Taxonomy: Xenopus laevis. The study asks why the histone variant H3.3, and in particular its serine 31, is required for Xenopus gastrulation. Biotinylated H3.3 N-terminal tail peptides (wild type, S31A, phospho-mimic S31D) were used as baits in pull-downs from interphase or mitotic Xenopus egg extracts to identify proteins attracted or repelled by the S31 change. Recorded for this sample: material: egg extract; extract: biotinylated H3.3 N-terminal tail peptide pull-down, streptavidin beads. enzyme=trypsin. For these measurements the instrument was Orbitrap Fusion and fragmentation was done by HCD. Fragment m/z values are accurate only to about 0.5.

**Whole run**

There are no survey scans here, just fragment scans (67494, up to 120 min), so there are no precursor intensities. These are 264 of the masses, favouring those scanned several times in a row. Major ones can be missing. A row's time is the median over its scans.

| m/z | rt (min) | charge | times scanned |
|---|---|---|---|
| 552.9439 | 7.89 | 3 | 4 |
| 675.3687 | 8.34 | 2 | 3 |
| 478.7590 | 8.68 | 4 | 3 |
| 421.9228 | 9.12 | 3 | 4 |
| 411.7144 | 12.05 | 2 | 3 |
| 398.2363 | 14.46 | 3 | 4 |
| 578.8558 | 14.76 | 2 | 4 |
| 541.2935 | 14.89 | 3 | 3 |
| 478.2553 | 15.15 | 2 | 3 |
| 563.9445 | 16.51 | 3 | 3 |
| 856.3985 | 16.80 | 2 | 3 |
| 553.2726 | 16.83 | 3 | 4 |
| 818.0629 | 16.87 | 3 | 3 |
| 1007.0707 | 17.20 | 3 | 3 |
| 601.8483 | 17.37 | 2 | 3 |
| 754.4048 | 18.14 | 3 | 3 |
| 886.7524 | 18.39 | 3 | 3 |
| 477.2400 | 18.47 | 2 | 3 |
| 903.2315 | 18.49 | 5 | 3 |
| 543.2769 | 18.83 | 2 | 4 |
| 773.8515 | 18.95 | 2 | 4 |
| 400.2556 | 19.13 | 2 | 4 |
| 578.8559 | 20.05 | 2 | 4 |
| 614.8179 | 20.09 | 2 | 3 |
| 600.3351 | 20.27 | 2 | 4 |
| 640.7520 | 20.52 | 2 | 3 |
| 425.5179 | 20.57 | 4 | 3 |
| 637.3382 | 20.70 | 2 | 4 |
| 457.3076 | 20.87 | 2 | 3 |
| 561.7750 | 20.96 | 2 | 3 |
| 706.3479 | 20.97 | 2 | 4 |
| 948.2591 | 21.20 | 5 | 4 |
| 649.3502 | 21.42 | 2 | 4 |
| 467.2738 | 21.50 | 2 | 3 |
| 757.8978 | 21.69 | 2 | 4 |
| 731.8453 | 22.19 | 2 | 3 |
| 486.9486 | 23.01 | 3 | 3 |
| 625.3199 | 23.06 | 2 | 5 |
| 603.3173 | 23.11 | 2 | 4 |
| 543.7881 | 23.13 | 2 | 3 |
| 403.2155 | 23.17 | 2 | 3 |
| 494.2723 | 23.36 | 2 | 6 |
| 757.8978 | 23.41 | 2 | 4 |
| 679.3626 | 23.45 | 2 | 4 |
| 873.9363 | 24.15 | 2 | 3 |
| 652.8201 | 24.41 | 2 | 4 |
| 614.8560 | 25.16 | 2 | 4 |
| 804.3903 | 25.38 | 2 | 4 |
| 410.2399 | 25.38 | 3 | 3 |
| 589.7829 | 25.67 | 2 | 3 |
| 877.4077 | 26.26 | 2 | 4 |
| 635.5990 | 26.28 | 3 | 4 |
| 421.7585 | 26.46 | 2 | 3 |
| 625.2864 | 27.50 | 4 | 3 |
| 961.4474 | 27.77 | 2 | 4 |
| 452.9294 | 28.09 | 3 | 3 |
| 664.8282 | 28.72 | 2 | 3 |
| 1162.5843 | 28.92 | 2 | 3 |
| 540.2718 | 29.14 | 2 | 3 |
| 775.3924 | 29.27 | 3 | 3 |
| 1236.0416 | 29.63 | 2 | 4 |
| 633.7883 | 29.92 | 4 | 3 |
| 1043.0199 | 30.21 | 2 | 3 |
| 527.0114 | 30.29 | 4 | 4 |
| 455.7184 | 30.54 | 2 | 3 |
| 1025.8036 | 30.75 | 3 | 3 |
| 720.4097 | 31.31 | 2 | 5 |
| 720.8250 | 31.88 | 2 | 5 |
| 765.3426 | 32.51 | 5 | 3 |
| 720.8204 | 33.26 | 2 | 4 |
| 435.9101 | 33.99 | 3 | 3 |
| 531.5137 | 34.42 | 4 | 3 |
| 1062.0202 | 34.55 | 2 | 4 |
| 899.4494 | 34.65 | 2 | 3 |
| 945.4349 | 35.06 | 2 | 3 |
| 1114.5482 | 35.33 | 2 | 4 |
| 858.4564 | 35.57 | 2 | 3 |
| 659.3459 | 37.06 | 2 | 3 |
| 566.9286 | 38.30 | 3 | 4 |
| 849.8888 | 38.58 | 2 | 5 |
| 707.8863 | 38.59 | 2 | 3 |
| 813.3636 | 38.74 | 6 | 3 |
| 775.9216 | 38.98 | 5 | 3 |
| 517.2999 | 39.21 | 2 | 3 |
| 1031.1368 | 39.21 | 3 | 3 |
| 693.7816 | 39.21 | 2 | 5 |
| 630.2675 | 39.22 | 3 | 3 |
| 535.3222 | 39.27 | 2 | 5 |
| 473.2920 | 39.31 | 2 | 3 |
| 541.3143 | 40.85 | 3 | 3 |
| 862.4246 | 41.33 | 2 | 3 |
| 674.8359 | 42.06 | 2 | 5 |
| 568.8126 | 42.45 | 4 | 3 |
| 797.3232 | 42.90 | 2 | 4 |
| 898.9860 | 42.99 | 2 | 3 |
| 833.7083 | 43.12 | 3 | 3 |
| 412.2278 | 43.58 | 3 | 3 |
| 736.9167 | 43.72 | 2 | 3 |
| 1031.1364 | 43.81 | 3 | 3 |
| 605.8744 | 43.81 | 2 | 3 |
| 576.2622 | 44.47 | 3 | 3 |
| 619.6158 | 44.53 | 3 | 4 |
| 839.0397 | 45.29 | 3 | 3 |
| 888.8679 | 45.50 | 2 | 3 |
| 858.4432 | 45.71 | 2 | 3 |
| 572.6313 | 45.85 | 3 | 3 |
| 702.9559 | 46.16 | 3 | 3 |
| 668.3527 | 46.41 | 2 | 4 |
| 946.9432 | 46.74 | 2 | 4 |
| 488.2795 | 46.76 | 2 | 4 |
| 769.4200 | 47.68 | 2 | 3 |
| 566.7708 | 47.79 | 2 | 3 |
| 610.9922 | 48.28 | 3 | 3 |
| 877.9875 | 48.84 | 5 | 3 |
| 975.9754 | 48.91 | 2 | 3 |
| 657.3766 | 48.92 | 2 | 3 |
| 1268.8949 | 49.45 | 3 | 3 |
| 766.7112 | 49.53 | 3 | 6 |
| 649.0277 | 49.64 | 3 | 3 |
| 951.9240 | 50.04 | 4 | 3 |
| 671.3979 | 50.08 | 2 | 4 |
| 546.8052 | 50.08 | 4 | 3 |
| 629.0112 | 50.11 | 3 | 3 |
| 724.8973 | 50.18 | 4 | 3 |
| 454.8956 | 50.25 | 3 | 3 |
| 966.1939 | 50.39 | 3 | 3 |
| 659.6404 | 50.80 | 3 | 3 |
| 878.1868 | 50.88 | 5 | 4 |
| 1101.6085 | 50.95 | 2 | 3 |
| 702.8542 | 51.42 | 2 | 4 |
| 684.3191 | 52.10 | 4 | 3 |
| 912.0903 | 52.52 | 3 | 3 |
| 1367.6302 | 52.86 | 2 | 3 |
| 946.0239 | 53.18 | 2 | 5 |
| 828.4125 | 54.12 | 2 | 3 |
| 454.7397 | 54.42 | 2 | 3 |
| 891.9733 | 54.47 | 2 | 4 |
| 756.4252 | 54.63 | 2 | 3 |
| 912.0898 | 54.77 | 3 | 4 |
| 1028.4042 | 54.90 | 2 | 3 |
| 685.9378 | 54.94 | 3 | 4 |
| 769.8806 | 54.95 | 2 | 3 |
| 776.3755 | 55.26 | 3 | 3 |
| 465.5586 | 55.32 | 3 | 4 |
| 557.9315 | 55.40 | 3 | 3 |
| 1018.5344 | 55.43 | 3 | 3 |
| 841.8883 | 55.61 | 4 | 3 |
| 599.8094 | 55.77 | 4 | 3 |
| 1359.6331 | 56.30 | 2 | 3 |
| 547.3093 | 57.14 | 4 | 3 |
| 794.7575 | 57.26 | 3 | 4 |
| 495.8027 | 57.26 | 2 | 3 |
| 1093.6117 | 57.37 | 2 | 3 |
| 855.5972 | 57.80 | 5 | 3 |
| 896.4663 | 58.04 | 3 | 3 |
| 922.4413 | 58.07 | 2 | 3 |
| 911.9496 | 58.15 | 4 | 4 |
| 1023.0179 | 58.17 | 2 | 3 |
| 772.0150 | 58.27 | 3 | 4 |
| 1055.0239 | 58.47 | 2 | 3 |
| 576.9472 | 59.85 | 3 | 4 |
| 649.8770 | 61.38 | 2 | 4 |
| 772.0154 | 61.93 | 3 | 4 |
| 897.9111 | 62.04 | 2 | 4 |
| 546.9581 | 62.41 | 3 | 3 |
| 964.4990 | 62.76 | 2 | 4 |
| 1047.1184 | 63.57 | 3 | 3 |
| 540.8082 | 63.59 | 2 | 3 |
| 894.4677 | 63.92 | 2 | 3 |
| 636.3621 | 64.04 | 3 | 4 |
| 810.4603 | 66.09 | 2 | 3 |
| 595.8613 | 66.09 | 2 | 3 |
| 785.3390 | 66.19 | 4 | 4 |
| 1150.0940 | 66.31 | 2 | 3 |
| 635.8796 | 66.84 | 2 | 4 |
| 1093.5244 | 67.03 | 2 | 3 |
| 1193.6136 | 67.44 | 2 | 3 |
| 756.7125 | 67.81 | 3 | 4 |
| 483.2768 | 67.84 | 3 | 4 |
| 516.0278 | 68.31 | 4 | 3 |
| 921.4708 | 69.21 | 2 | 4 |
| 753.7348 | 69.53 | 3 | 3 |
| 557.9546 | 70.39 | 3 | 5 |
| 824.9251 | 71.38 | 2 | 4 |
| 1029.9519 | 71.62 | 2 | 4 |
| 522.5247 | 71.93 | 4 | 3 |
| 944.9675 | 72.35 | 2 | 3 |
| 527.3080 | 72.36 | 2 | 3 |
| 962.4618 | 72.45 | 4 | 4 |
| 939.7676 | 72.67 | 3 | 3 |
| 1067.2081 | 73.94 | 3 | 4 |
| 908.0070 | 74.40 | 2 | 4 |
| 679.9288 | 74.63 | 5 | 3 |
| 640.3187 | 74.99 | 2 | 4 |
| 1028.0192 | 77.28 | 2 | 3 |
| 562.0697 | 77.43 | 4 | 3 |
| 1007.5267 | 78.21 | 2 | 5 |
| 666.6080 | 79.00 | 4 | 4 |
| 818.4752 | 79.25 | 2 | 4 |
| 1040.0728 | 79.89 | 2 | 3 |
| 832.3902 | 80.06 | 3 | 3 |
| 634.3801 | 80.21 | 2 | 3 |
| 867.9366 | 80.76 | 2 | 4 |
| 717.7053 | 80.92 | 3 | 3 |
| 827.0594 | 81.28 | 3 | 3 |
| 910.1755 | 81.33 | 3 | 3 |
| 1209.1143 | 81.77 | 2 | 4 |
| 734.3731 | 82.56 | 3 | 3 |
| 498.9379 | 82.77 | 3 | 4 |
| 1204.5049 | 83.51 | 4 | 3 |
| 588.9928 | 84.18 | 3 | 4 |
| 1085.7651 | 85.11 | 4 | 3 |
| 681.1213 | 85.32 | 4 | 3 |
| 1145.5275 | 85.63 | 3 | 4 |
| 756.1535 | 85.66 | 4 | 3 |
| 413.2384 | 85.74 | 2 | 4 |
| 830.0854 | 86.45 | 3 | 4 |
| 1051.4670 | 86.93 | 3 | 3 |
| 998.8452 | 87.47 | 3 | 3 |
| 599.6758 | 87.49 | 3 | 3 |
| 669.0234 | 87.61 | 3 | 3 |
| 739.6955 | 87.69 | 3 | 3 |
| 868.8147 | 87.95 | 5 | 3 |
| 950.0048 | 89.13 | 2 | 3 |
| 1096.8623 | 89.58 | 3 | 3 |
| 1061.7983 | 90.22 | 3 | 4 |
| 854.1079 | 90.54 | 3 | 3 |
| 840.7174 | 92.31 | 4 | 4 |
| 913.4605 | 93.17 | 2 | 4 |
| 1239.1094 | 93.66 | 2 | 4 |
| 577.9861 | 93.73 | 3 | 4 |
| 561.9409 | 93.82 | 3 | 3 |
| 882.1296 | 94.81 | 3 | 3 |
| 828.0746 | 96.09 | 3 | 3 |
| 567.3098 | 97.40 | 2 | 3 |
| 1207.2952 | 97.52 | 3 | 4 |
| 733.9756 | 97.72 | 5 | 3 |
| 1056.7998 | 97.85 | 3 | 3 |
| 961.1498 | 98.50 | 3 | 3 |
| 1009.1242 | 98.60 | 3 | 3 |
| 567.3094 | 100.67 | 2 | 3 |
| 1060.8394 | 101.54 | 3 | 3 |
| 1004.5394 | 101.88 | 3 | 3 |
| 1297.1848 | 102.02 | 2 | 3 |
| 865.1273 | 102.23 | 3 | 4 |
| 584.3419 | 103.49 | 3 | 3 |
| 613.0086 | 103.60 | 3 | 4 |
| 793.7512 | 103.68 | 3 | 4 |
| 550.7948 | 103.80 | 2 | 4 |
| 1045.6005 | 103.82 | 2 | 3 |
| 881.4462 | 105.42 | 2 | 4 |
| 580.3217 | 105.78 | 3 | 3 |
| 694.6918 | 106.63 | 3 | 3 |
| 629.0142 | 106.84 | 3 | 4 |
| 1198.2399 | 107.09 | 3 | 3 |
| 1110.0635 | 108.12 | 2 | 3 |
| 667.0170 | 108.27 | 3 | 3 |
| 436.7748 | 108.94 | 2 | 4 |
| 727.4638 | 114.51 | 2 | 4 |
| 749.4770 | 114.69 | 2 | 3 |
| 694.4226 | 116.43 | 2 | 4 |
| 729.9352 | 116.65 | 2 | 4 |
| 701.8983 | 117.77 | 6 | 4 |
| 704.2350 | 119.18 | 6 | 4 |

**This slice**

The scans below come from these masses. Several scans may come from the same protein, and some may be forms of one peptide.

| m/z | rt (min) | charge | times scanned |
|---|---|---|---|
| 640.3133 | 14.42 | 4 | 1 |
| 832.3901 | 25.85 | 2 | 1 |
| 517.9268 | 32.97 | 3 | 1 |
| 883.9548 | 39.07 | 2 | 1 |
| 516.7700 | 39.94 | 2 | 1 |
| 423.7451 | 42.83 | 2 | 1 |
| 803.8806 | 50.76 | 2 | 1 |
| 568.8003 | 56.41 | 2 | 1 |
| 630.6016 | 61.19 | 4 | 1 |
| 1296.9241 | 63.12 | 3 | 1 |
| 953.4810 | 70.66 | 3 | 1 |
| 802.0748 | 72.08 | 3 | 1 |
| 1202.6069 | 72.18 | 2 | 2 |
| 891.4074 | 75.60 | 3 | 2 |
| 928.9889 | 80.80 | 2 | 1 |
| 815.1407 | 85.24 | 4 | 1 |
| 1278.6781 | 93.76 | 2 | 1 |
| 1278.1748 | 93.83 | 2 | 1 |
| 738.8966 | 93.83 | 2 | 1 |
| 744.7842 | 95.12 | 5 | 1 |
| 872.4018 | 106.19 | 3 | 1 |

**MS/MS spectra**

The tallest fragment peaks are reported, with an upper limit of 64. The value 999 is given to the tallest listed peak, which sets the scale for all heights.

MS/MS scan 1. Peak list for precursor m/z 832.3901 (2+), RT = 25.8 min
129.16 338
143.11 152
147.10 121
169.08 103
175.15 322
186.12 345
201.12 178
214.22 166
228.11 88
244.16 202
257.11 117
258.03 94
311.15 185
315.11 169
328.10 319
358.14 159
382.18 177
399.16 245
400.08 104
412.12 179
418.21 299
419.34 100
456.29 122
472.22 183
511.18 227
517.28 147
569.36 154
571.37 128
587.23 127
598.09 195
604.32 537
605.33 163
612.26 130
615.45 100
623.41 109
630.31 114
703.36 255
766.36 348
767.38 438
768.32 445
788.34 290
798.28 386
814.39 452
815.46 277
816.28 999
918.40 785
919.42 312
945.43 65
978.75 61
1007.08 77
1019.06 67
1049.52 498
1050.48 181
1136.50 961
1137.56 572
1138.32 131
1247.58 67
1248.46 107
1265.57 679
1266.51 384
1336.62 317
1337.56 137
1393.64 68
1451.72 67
Best hit: AAANAESMSGAVSVNER
Conf.: almost certain, 99%
Source protein: Uncharacterized protein LOC108703922 (LOC108703922, A0A8J0U467)
Fragment annotation: b2 143.11, y1 175.15, a3 186.12, b3 214.22, b4-NH3 311.15, b4 328.10, b5-NH3 382.18, b5 399.16, y3 418.21, y3 M+1 419.34, b6-NH3 511.18, y4 517.28, a7 or y5-NH3 587.23, y5 604.32, y5 M+1 605.33, b7 615.45, y6 703.36, y8-NH3 814.39, y8-NH3 M+1 815.46, b9-NH3 816.28, y9 918.40, y9 M+1 919.42, y10 1049.52, y10 M+1 1050.48, y11 1136.50, y11 M+1 1137.56, y12-H2O 1247.58, y12-NH3 1248.46, y12 1265.57, y12 M+1 1266.51, y13 1336.62, y13 M+1 1337.56

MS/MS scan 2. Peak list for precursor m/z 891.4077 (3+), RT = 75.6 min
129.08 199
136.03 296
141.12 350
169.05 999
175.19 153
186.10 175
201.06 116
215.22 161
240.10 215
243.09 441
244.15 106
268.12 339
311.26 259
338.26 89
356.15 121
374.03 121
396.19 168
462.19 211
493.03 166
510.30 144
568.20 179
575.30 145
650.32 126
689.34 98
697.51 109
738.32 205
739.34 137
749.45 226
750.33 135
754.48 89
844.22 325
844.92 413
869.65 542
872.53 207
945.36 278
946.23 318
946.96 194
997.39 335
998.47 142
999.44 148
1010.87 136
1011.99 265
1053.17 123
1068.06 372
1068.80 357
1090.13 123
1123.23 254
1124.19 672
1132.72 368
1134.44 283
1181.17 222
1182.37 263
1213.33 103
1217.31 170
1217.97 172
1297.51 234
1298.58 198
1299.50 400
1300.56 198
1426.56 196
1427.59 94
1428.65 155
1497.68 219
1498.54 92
Best hit: AAPAVQNMFNMAEYHQMYLGTER
Conf.: almost certain, 99%
Source protein: Actin-related protein 5 (actr5.S, A0A974H0R2)
Fragment annotation: imm. Y 136.03, y1 175.19, b3 240.10, b4 311.26, y4 462.19, a6 510.30, y5 575.30, y6 738.32, y12^2 749.45, y21^3 844.22, y7 869.65, y15^2 945.36, y8 997.39, y8 M+1 998.47, y16^2 1010.87, y17^2 1068.06, y9 or b20^2 1134.44, y20^2 1217.31, y10 1297.51, y10 M+1 1298.58, y11 1426.56, y11 M+1 1427.59, y12 1497.68, y12 M+1 1498.54

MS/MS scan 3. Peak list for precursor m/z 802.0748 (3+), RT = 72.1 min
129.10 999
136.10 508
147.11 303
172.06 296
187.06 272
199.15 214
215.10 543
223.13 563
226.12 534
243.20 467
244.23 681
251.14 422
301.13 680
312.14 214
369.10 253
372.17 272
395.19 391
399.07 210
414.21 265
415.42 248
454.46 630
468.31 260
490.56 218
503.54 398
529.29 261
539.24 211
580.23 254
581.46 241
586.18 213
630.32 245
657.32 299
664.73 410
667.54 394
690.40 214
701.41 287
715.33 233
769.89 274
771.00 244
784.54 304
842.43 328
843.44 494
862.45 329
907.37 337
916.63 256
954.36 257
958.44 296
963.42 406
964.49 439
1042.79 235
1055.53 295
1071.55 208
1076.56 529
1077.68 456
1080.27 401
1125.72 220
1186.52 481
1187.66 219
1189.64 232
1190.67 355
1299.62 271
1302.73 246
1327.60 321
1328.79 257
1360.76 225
Best hit: SYAPHVDHVVLDLDCRPLQNI
Conf.: almost certain, 99%
Source protein: tRNA wybutosine-synthesizing protein 2 homolog (trmt12.L, A0A1L8F6S2)
Fragment annotation: imm. Y 136.10, a2 223.13, b2 251.14, b8^2 454.46, b12^2 667.54, y7 843.44, b8 907.37, y8 958.44, y9 1071.55, b19^2 1080.27, y10 1186.52, y10 M+1 1187.66, y11 1299.62

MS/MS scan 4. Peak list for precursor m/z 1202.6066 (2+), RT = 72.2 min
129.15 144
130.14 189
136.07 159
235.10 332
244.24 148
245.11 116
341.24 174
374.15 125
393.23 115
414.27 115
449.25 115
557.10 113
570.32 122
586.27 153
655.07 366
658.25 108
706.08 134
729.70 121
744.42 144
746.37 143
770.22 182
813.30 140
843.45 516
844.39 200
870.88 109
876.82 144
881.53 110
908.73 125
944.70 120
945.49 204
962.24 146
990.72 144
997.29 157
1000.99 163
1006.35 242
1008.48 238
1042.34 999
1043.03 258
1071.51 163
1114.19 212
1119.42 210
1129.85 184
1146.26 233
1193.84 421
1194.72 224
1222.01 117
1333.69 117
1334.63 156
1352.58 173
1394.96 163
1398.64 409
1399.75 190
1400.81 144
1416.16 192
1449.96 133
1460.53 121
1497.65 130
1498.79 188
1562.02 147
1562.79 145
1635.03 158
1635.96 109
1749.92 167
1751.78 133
Best hit: SYAPHVDHVVLDLDCRPLQNI
Conf.: highly likely, 90%
Source protein: tRNA wybutosine-synthesizing protein 2 homolog (trmt12.L, A0A1L8F6S2)
Fragment annotation: imm. Y 136.07, y3 374.15, b6 655.07, b7 770.22, y7 843.45, y7 M+1 844.39, b9 1006.35, y18^2 1042.34, y9 1071.51, precursor-H2O^2 1193.84, b12 1333.69, y12 1398.64, y12 M+1 1399.75, y13 1497.65, y15 1749.92

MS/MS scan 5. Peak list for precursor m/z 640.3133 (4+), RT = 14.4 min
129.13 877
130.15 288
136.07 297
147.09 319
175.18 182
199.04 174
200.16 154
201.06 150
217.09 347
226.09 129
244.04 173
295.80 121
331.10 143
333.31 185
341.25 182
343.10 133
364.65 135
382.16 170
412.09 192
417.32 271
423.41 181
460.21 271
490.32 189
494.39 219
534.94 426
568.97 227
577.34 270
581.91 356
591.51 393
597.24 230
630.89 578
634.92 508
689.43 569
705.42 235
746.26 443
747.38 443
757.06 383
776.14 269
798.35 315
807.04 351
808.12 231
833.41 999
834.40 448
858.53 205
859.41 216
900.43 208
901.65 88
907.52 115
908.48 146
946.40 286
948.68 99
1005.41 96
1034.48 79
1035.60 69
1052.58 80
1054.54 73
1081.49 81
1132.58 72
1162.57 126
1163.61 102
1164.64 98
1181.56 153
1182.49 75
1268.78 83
Best hit: TDKDLHDENLSQDTLSQESVRK
Conf.: almost certain, 99%
Source protein: Maternal DNA replication licensing factor mcm3 (mmcm3, P49739)
Fragment annotation: y1-H2O 129.13, y1 147.09, b2-H2O 199.04, b2 217.09, y7^2 417.32, b4 460.21, b9^2 534.94, y10^2 581.91, b10^2 591.51, b11^2 634.92, y12^2 689.43, y6 or y13^2 746.26, b13-H2O^2 747.38, b14^2 807.04, y7 833.41, y7 M+1 834.40, y15-H2O^2 858.53, y8 946.40, y10 1162.57, y10 M+1 1163.61, b10 1181.56, b10 M+1 1182.49

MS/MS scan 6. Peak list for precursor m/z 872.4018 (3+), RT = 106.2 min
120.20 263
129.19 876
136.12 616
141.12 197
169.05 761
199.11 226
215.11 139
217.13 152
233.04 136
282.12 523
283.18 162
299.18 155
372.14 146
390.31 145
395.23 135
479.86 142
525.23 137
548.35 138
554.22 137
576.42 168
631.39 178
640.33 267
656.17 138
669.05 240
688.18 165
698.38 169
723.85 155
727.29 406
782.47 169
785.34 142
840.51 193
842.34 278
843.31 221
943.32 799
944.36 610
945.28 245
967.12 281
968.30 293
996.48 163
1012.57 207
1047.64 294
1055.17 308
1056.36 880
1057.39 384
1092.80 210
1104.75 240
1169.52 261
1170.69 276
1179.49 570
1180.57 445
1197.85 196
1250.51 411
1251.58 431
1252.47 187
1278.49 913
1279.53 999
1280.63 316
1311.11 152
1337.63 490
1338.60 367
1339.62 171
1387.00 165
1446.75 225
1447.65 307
Best hit: [Acetyl]-MEQGDDRTFGVPAILTDSCFSQR
Conf.: almost certain, 99%
Source protein: tRNA wybutosine-synthesizing protein 2 homolog (trmt12.L, A0A1L8F6S2)
Fragment annotation: imm. F 120.20, y3-H2O 372.14, y3 390.31, y5 640.33, b12^2 688.18, b13^2 723.85, y6 727.29, y7 842.34, y8 943.32, y8 M+1 944.36, y9 1056.36, y9 M+1 1057.39, y20^2 1092.80, y10 1169.52, b10 1179.49, b10 M+1 1180.57, b11 1278.49, y12 1337.63, y12 M+1 1338.60, b13 1446.75

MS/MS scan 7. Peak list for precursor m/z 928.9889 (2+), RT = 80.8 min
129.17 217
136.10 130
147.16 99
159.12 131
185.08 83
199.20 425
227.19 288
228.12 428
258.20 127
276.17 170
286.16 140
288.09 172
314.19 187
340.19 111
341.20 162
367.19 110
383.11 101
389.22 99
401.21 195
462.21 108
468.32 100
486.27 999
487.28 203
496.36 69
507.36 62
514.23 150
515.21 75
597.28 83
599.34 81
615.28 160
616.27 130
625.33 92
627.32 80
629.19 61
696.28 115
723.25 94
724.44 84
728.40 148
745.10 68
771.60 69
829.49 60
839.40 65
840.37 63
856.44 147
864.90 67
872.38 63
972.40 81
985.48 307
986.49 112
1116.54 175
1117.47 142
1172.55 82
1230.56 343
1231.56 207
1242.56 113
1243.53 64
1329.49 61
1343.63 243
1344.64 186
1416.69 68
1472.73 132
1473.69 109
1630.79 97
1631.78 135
Best hit: LLSAELNMEQLEPLEK
Conf.: almost certain, 99%
Source protein: Protein FAM98B (XELAEV_18039986mg, A0A974C8U3)
Fragment annotation: y1-H2O 129.17, y1 147.16, a2 199.20, b2 227.19, y2-H2O 258.20, y2 276.17, a3 286.16, b3 314.19, b4-H2O 367.19, y3 389.22, y4-H2O 468.32, y4 486.27, y4 M+1 487.28, b5-H2O 496.36, b5 514.23, y5-H2O 597.28, a6 599.34, y5 615.28, b6 627.32, b7-H2O 723.25, y6 728.40, y7-NH3 839.40, y7 856.44, y8 985.48, y8 M+1 986.49, y9 1116.54, y9 M+1 1117.47, y10 1230.56, y10 M+1 1231.56, b11 1242.56, b11 M+1 1243.53, y11 1343.63, y11 M+1 1344.64, y12 1472.73, y12 M+1 1473.69, y14 1630.79

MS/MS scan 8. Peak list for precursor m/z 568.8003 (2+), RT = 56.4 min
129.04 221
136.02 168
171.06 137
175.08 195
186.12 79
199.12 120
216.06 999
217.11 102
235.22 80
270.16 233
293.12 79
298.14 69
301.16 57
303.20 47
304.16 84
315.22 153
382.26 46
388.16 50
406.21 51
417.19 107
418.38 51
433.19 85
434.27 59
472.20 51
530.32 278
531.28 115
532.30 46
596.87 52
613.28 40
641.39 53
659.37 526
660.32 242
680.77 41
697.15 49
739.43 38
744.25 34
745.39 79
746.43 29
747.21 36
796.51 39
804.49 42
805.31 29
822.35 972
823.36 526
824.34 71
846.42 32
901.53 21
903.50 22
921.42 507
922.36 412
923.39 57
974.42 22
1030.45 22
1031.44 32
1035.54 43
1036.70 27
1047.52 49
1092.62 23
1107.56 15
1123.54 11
Best hit: TNVYELLER
Conf.: almost certain, 99%
Source protein: tRNA wybutosine-synthesizing protein 2 homolog (trmt12.L, A0A1L8F6S2)
Fragment annotation: imm. Y 136.02, y1 175.08, b2-NH3 199.12, b2 216.06, b3-NH3 298.14, y2 304.16, b3 315.22, y3 417.19, y4 530.32, y4 M+1 531.28, y5-H2O 641.39, y5 659.37, y5 M+1 660.32, y6-H2O 804.49, y6 822.35, y6 M+1 823.36, y7-H2O 903.50, y7 921.42, y8 1035.54, y8 M+1 1036.70

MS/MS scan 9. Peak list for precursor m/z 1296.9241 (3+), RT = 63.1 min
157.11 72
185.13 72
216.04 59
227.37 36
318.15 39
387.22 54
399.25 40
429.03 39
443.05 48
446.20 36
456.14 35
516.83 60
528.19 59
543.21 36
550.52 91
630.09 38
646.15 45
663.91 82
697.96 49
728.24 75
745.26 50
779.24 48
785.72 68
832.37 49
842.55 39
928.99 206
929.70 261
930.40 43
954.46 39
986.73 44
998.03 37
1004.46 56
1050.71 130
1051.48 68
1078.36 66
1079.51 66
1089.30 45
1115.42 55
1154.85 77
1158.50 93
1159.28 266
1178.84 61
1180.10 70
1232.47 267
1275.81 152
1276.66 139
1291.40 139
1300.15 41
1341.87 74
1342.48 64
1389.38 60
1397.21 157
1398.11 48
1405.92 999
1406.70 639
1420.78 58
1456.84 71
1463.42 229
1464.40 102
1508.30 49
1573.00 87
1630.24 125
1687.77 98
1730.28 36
Best hit: IADSQDDSMDPYSFSEQDSSLN[Deamidated]ENLSQSLRPQRK
Conf.: less likely, 35%
Alternatives: IADSQDDSMDPYSFSEQDSSLNEN[Deamidated]LSQSLRPQRK [less likely, 20%]; IADSQDDSMDPYSFSEQDSSLNENLSQ[Deamidated]SLRPQRK [less likely, 15%]; IADSQDDSMDPYSFSEQ[Deamidated]DSSLNENLSQSLRPQRK [less likely, 10%]; none of these [less likely, 20%]
The peaks do not settle the modification site.
Source protein: Maternal DNA replication licensing factor mcm3 (mmcm3, P49739), if the peptide is right
Fragment annotation, taking the likeliest candidate: a2 157.11, b2 185.13, b4 387.22, y6^2 399.25, y4 528.19, y9^2 550.52, b6 630.09, y11^2 663.91, b7 745.26, b8 832.37, y14^2 842.55, y16^2 929.70, b19-H2O^2 or y18^2 1050.71, b10 1078.36, y19^2 1115.42, b11-NH3 1158.50, y20^2 1159.28, y21^2 1232.47, y22^2 1275.81, y24-H2O^2 1397.21, y24^2 1405.92, y25^2 1463.42, y27^2 1573.00, y28^2 1630.24, y29^2 1687.77

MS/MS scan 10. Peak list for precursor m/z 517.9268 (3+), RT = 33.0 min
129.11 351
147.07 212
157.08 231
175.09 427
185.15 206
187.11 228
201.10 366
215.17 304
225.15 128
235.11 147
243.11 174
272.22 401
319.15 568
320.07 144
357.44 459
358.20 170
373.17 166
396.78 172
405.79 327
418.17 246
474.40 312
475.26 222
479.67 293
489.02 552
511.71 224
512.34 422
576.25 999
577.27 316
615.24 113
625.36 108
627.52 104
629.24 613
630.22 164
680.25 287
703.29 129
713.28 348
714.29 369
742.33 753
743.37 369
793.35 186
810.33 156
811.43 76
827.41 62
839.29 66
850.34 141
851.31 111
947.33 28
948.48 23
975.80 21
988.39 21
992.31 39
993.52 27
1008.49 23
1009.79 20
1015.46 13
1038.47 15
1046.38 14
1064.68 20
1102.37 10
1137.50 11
Best hit: DLERDLPHSWQR
Conf.: almost certain, 99%
Source protein: tRNA wybutosine-synthesizing protein 2 homolog (trmt12.L, A0A1L8F6S2)
Fragment annotation: y1-H2O 157.08, y1 175.09, a2 201.10, y6-H2O^2 396.78, y6^2 405.79, b8-H2O^2 or y11^3 479.67, b8^2 or y3 489.02, y4 576.25, y4 M+1 577.27, b10^2 625.36, b5 629.24, b5 M+1 630.22, b11-H2O^2 680.25, y5 713.28, b6 742.33, b6 M+1 743.37, y6-NH3 793.35, y6 810.33, y6 M+1 811.43, b7 839.29, y8 1038.47

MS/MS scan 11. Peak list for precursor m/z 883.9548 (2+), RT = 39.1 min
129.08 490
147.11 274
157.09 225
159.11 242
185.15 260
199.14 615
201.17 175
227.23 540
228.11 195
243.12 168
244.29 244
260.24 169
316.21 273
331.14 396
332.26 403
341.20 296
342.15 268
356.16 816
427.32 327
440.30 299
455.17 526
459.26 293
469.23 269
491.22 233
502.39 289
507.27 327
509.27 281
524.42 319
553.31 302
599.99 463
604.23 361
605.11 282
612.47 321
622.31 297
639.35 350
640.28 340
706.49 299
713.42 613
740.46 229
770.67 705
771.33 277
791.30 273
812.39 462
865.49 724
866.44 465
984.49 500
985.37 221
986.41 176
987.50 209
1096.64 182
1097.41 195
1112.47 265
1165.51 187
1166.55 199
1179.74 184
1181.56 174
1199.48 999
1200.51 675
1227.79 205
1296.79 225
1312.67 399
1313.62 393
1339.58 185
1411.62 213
Best hit: IIEVLSQGDHSELNGR
Conf.: almost certain, 99%
Source protein: Protein FAM98B (XELAEV_18039986mg, A0A974C8U3)
Fragment annotation: y1-H2O 157.09, a2 199.14, b2 227.23, b3 356.16, a4 427.32, b4 455.17, y4 459.26, y13^2 706.49, y7 812.39, y9 984.49, y9 M+1 985.37, y10 1112.47, b11 1179.74, y11-H2O 1181.56, y11 1199.48, y11 M+1 1200.51, y12 1312.67, y12 M+1 1313.62, y13 1411.62

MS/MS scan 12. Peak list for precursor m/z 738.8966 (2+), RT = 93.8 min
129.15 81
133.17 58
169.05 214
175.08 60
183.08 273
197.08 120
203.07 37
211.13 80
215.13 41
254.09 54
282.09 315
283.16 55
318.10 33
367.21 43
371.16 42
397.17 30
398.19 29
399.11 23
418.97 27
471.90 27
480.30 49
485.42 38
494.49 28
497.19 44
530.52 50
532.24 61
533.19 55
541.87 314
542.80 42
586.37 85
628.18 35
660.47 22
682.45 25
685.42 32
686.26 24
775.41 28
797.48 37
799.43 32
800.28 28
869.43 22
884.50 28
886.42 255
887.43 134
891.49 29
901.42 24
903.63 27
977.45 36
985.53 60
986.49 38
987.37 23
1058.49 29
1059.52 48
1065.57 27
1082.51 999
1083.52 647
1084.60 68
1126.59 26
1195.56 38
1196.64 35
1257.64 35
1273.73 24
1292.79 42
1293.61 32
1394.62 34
Best hit: [Acetyl]-AAPIPVSNVYTFR
Conf.: almost certain, 99%
Source protein: Actin-related protein 5 (actr5.S, A0A974H0R2)
Fragment annotation: y1 175.08, a3 254.09, b3 282.09, a4 367.21, y9^2 541.87, y4 586.37, b7-H2O 660.47, y12^2 682.45, y5 685.42, b8-NH3 775.41, y6 799.43, y7-NH3 869.43, y7 886.42, y7 M+1 887.43, b9 891.49, y8 985.53, y8 M+1 986.49, y9-NH3 1065.57, y9 1082.51, y9 M+1 1083.52, y10 1195.56, y10 M+1 1196.64, y11 1292.79, y11 M+1 1293.61

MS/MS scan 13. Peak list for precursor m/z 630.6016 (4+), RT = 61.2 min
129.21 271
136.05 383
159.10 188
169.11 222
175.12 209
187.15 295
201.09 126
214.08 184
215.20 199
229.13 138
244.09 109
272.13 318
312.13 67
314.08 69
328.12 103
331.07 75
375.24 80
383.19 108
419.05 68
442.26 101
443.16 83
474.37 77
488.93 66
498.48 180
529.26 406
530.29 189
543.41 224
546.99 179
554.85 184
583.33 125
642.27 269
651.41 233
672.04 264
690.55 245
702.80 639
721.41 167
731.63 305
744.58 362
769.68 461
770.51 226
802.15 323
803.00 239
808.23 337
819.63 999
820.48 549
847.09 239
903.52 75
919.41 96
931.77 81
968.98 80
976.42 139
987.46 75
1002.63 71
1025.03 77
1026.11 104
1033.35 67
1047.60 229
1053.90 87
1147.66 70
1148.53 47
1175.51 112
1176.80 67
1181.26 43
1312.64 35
Best hit: VNNSGPNAKPVVSFIAGLTAPPGRR
Conf.: almost certain, 99%
Source protein: Succinate--CoA ligase [ADP/GDP-forming] subunit alpha, mitochondrial (SUCLG1, A0A974DWB7)
Fragment annotation: y1 175.12, b2 214.08, y2-NH3 314.08, b3 328.12, y2 331.07, y10^2 498.48, y16^3 546.99, y11^2 554.85, y19^3 651.41, y13^2 672.04, y21^3 702.80, y14^2 721.41, y22^3 731.63, y23^3 769.68, y16^2 819.63, y18^2 919.41, y19^2 976.42, y20^2 1025.03

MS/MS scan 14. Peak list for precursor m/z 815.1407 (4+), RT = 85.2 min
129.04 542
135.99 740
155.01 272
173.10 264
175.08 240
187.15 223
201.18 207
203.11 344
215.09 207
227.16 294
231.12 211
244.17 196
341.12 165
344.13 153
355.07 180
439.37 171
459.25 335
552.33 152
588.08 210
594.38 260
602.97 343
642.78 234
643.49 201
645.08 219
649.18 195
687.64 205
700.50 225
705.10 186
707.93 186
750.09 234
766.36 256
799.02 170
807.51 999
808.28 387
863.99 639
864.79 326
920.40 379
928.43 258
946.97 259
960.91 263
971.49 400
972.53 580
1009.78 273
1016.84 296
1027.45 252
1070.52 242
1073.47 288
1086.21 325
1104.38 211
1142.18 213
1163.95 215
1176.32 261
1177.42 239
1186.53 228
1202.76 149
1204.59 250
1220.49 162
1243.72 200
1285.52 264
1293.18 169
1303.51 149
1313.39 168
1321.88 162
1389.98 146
Best hit: VMDDGMRSPNVTILLGENGWVEHMDNGIR isolated at M+2
Conf.: almost certain, 99%
Source protein: tRNA wybutosine-synthesizing protein 2 homolog (trmt12.L, A0A1L8F6S2)
Fragment annotation: y3^2 173.10, y1 175.08, a2 203.11, b2 231.12, y4 459.25, b10^2 552.33, b6 649.18, y6 705.10, y14^2 807.51, y15^2 863.99, y16^2 920.40, y8 971.49, y18^2 1027.45, y9 1070.52, b12-H2O 1285.52, b12 1303.51, y11 1313.39

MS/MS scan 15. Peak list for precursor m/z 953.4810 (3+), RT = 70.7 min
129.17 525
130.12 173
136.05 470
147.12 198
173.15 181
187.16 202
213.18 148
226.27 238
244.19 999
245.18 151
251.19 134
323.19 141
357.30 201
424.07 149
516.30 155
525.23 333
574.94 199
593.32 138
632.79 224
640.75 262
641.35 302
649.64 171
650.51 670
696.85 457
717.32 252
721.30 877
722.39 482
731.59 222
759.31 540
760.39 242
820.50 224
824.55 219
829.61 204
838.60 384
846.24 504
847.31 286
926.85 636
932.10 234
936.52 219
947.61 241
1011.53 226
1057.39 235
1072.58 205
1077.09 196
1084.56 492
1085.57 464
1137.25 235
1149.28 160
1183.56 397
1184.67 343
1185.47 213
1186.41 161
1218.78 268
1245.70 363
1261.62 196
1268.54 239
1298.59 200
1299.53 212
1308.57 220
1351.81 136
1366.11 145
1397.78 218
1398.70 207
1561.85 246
Best hit: RNEDEDSPNKLYTLVTYVPVTNYK
Conf.: almost certain, 99%
Source protein: Large ribosomal subunit protein eL31 (rpl31, Q6NUH0)
Fragment annotation: a1 or y1-H2O 129.17, imm. Y 136.05, y1 147.12, y3 424.07, y4 525.23, b10^2 593.32, y6 721.30, y6 M+1 722.39, b12^2 731.59, b6 759.31, b6 M+1 760.39, y7 820.50, b14^2 838.60, b7 846.24, b7 M+1 847.31, precursor-H2O^3 947.61, b9 1057.39, y9 1084.56, y10 1183.56, y10 M+1 1184.67, b11 1298.59, y23^2 1351.81, y12 1397.78, y12 M+1 1398.70

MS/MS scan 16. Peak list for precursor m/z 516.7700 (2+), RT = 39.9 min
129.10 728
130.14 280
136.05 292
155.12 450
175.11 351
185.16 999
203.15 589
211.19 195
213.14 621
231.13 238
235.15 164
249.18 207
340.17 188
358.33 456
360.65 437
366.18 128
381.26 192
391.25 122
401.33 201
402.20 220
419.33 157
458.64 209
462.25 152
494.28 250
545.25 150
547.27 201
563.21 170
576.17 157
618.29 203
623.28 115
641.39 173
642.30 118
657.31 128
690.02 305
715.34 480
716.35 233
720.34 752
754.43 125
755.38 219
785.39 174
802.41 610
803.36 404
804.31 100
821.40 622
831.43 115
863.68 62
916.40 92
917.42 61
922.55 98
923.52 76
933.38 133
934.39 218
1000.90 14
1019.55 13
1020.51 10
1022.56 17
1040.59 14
Best hit: VMSPAQMLR
Conf.: almost certain, 99%
Source protein: tRNA wybutosine-synthesizing protein 2 homolog (trmt12.L, A0A1L8F6S2)
Fragment annotation: y1 175.11, a2 203.15, b2-H2O 213.14, b2 231.13, y6^2 358.33, y3-NH3 or y7^2 402.20, y3 419.33, y4 547.27, y5 618.29, y6 715.34, y6 M+1 716.35, y7-NH3 785.39, y7 802.41, y7 M+1 803.36, y8-NH3 916.40, y8-NH3 M+1 917.42, y8 933.38

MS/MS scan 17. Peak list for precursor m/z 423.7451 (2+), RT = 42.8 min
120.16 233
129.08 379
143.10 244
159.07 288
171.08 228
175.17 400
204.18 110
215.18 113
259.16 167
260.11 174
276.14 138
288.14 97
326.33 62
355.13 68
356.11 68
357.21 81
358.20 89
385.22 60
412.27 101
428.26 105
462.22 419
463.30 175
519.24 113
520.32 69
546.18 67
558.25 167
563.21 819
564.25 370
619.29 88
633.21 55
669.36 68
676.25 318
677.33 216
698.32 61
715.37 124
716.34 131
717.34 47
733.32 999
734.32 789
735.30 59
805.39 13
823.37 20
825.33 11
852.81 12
Best hit: LGLTWTR
Conf.: almost certain, 99%
Source protein: tRNA wybutosine-synthesizing protein 2 homolog (trmt12.L, A0A1L8F6S2)
Fragment annotation: a2 143.10, imm. W 159.07, b2 171.08, y1 175.17, y2-NH3 259.16, y2 276.14, a4 357.21, y6-H2O^2 358.20, b4 385.22, y3 462.22, y3 M+1 463.30, y4-NH3 546.18, y4 563.21, y4 M+1 564.25, y5 676.25, y6-H2O 715.37, y6-NH3 716.34, y6-NH3 M+1 717.34, y6 733.32

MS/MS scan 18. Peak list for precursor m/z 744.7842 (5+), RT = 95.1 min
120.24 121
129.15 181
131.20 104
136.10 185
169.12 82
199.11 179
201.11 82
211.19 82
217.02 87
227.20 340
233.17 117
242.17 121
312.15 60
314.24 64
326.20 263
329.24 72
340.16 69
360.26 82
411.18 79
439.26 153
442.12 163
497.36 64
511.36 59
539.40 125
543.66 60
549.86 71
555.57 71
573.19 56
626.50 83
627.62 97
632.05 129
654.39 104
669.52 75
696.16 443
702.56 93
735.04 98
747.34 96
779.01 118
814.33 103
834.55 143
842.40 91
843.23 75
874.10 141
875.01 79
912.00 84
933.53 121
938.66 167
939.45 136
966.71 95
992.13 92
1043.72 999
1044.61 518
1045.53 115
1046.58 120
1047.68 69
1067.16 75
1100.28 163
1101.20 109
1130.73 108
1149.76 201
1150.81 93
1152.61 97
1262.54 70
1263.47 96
Best hit: not identified

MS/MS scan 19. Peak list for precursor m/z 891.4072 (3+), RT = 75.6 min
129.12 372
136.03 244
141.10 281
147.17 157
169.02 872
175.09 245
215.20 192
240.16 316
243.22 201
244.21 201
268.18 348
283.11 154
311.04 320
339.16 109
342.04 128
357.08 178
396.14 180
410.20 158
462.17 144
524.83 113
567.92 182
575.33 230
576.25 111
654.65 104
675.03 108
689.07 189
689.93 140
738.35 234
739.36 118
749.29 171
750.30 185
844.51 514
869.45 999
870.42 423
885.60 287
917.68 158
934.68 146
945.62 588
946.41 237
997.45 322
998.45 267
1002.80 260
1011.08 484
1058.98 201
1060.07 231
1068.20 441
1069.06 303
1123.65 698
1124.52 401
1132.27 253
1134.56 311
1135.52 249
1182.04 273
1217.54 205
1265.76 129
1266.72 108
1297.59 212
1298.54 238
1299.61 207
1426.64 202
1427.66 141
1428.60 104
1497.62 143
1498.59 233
Same precursor as scan 2 and at about the same time. The peaks in common include that scan's y7, y8, y10, y11, y12, y15^2, y16^2 and y17^2.
Best hit: AAPAVQNMFNMAEYHQMYLGTER
Conf.: almost certain, 99%
Source protein: Actin-related protein 5 (actr5.S, A0A974H0R2)
Fragment annotation: imm. Y 136.03, y1 175.09, b3 240.16, b4 311.04, b5 410.20, y4 462.17, y9^2 567.92, y5 575.33, y5 M+1 576.25, y6 738.35, y6 M+1 739.36, y12^2 or y18-H2O^3 749.29, y7 869.45, y7 M+1 870.42, precursor-H2O^3 885.60, y15^2 945.62, y8 997.45, y16^2 1011.08, y17-H2O^2 1058.98, y17^2 1068.20, y18^2 1132.27, y9 1134.56, y9 M+1 1135.52, y21^2 1265.76, y10 1297.59, y11 1426.64, y11 M+1 1427.66, y12 1497.62

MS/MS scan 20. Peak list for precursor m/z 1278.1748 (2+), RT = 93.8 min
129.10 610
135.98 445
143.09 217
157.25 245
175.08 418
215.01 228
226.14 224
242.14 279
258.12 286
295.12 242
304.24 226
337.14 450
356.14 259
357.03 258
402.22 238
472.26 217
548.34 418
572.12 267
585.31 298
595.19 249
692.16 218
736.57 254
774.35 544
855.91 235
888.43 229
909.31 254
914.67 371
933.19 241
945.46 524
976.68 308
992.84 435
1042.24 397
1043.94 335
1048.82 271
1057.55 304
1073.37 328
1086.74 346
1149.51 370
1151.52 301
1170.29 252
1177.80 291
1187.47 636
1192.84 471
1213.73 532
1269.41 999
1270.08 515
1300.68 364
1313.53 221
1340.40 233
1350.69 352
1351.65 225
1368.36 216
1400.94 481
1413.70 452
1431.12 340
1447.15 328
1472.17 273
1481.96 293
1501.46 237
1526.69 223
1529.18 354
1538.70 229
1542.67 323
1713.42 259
Best hit: SQSVAVSQLLELINKGNPEPFER
Conf.: almost certain, 98%
Source protein: Maternal DNA replication licensing factor mcm3 (mmcm3, P49739)
Fragment annotation: y1 175.08, y2 304.24, b4 402.22, y4 548.34, y6 774.35, y7 888.43, y8 945.46, y17^2 992.84, y18^2 1042.24, y9 1073.37, y10 1187.47, precursor-H2O^2 1269.41, y11 1300.68, b13-H2O 1350.69, b13-H2O M+1 1351.65, y12 1413.70, y13 1542.67

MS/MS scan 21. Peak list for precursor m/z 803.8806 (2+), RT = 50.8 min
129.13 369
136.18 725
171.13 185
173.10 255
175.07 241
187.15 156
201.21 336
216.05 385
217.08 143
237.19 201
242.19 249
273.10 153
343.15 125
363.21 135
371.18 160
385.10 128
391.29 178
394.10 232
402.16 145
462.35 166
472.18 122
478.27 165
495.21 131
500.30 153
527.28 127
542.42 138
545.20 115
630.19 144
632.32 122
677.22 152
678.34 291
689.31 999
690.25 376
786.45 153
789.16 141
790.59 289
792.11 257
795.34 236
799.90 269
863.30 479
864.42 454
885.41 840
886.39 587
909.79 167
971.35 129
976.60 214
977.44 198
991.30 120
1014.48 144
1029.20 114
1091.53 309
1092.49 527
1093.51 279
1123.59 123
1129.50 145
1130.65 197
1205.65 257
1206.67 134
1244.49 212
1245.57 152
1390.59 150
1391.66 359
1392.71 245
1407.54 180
Best hit: SQGEIDIADSQTWR isolated at M+1
Conf.: almost certain, 98%
Source protein: tRNA wybutosine-synthesizing protein 2 homolog (trmt12.L, A0A1L8F6S2)
Fragment annotation: y1 175.07, b2 216.05, b3 273.10, y2-H2O 343.15, b4-NH3 385.10, b4 402.16, y3 462.35, b6 630.19, y5 677.22, y6 792.11, y7 863.30, y8 976.60, y9 1091.53, y12 1390.59

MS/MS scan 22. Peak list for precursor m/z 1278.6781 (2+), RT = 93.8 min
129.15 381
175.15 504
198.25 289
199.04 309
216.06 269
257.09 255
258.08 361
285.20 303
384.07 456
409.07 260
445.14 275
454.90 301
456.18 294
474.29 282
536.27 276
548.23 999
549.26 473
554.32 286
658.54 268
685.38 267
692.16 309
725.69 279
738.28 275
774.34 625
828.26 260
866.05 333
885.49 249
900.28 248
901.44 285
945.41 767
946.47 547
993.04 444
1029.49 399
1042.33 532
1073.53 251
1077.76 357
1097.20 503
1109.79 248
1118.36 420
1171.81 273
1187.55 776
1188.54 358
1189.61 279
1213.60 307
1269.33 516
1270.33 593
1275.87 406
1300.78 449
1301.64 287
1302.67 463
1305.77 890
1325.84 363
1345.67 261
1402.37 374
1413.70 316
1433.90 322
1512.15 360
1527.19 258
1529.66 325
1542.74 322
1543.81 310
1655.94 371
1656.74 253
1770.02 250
Best hit: SQSVAVSQLLELINKGNPEPFER isolated at M+1
Conf.: highly likely, 95%
Source protein: Maternal DNA replication licensing factor mcm3 (mmcm3, P49739)
Fragment annotation: y1 175.15, b2-NH3 199.04, b2 216.06, b4-H2O 384.07, a5 445.14, b5-NH3 456.18, y4 548.23, y4 M+1 549.26, b6-H2O 554.32, y6 774.34, y14^2 828.26, b9 900.28, y8 945.41, y8 M+1 946.47, y18^2 1042.33, y9 1073.53, y19^2 1077.76, y10 1187.55, y10 M+1 1188.54, precursor-H2O^2 1269.33, y11 1300.78, y11 M+1 1301.64, y12 1413.70, y13 1542.74, y13 M+1 1543.81, y14 1655.94

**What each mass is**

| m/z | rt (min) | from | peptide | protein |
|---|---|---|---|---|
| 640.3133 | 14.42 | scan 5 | TDKDLHDENLSQDTLSQESVRK | mmcm3 |
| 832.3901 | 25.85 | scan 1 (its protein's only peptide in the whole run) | AAANAESMSGAVSVNER | Uncharacterized protein LOC108703922 (A0A8J0U467) (rests on one peptide) |
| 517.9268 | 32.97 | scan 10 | DLERDLPHSWQR | trmt12.L |
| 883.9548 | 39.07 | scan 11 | IIEVLSQGDHSELNGR | Protein FAM98B (A0A974C8U3) |
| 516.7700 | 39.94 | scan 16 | VMSPAQMLR | trmt12.L |
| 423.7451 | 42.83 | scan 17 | LGLTWTR | trmt12.L |
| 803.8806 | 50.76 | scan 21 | SQGEIDIADSQTWR isolated at M+1 | trmt12.L |
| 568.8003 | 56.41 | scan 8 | TNVYELLER | trmt12.L |
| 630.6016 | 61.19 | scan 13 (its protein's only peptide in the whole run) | VNNSGPNAKPVVSFIAGLTAPPGRR | SUCLG1 (rests on one peptide) |
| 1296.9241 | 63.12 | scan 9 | IADSQDDSMDPYSFSEQDSSLN[Deamidated]ENLSQSLRPQRK (only a guess) | mmcm3, if the peptide is right |
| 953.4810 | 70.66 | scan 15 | RNEDEDSPNKLYTLVTYVPVTNYK | rpl31 |
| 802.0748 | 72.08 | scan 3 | SYAPHVDHVVLDLDCRPLQNI | trmt12.L |
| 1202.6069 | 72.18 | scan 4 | SYAPHVDHVVLDLDCRPLQNI | trmt12.L |
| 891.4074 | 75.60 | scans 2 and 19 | AAPAVQNMFNMAEYHQMYLGTER | actr5.S |
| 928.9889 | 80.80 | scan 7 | LLSAELNMEQLEPLEK | Protein FAM98B (A0A974C8U3) |
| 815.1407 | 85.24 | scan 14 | VMDDGMRSPNVTILLGENGWVEHMDNGIR isolated at M+2 | trmt12.L |
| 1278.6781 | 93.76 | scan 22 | SQSVAVSQLLELINKGNPEPFER isolated at M+1 | mmcm3 |
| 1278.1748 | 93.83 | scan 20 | SQSVAVSQLLELINKGNPEPFER | mmcm3 |
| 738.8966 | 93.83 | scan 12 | [Acetyl]-AAPIPVSNVYTFR | actr5.S |
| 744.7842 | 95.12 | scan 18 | unknown | - |
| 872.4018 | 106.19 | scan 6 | [Acetyl]-MEQGDDRTFGVPAILTDSCFSQR | trmt12.L |

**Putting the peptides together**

- Scans 2, 12 and 19: 2 peptides of Actin-related protein 5 (actr5.S, A0A974H0R2). These scans cover residues 2-14 and 410-432 of its 590 residues.
- Scans 3, 4, 6, 8, 10, 14, 16, 17 and 21: 8 peptides of tRNA wybutosine-synthesizing protein 2 homolog (trmt12.L, A0A1L8F6S2). These scans cover residues 1-23, 91-127, 170-198, 336-349 and 388-408 of its 408 residues.
- Scans 5, 20 and 22: 2 peptides of Maternal DNA replication licensing factor mcm3 (mmcm3, P49739). These scans cover residues 665-686 and 759-781 of its 807 residues. Scan 9 may belong here too.
- Scans 7 and 11: 2 peptides of Protein FAM98B (XELAEV_18039986mg, A0A974C8U3). These scans cover residues 164-195 of its 379 residues.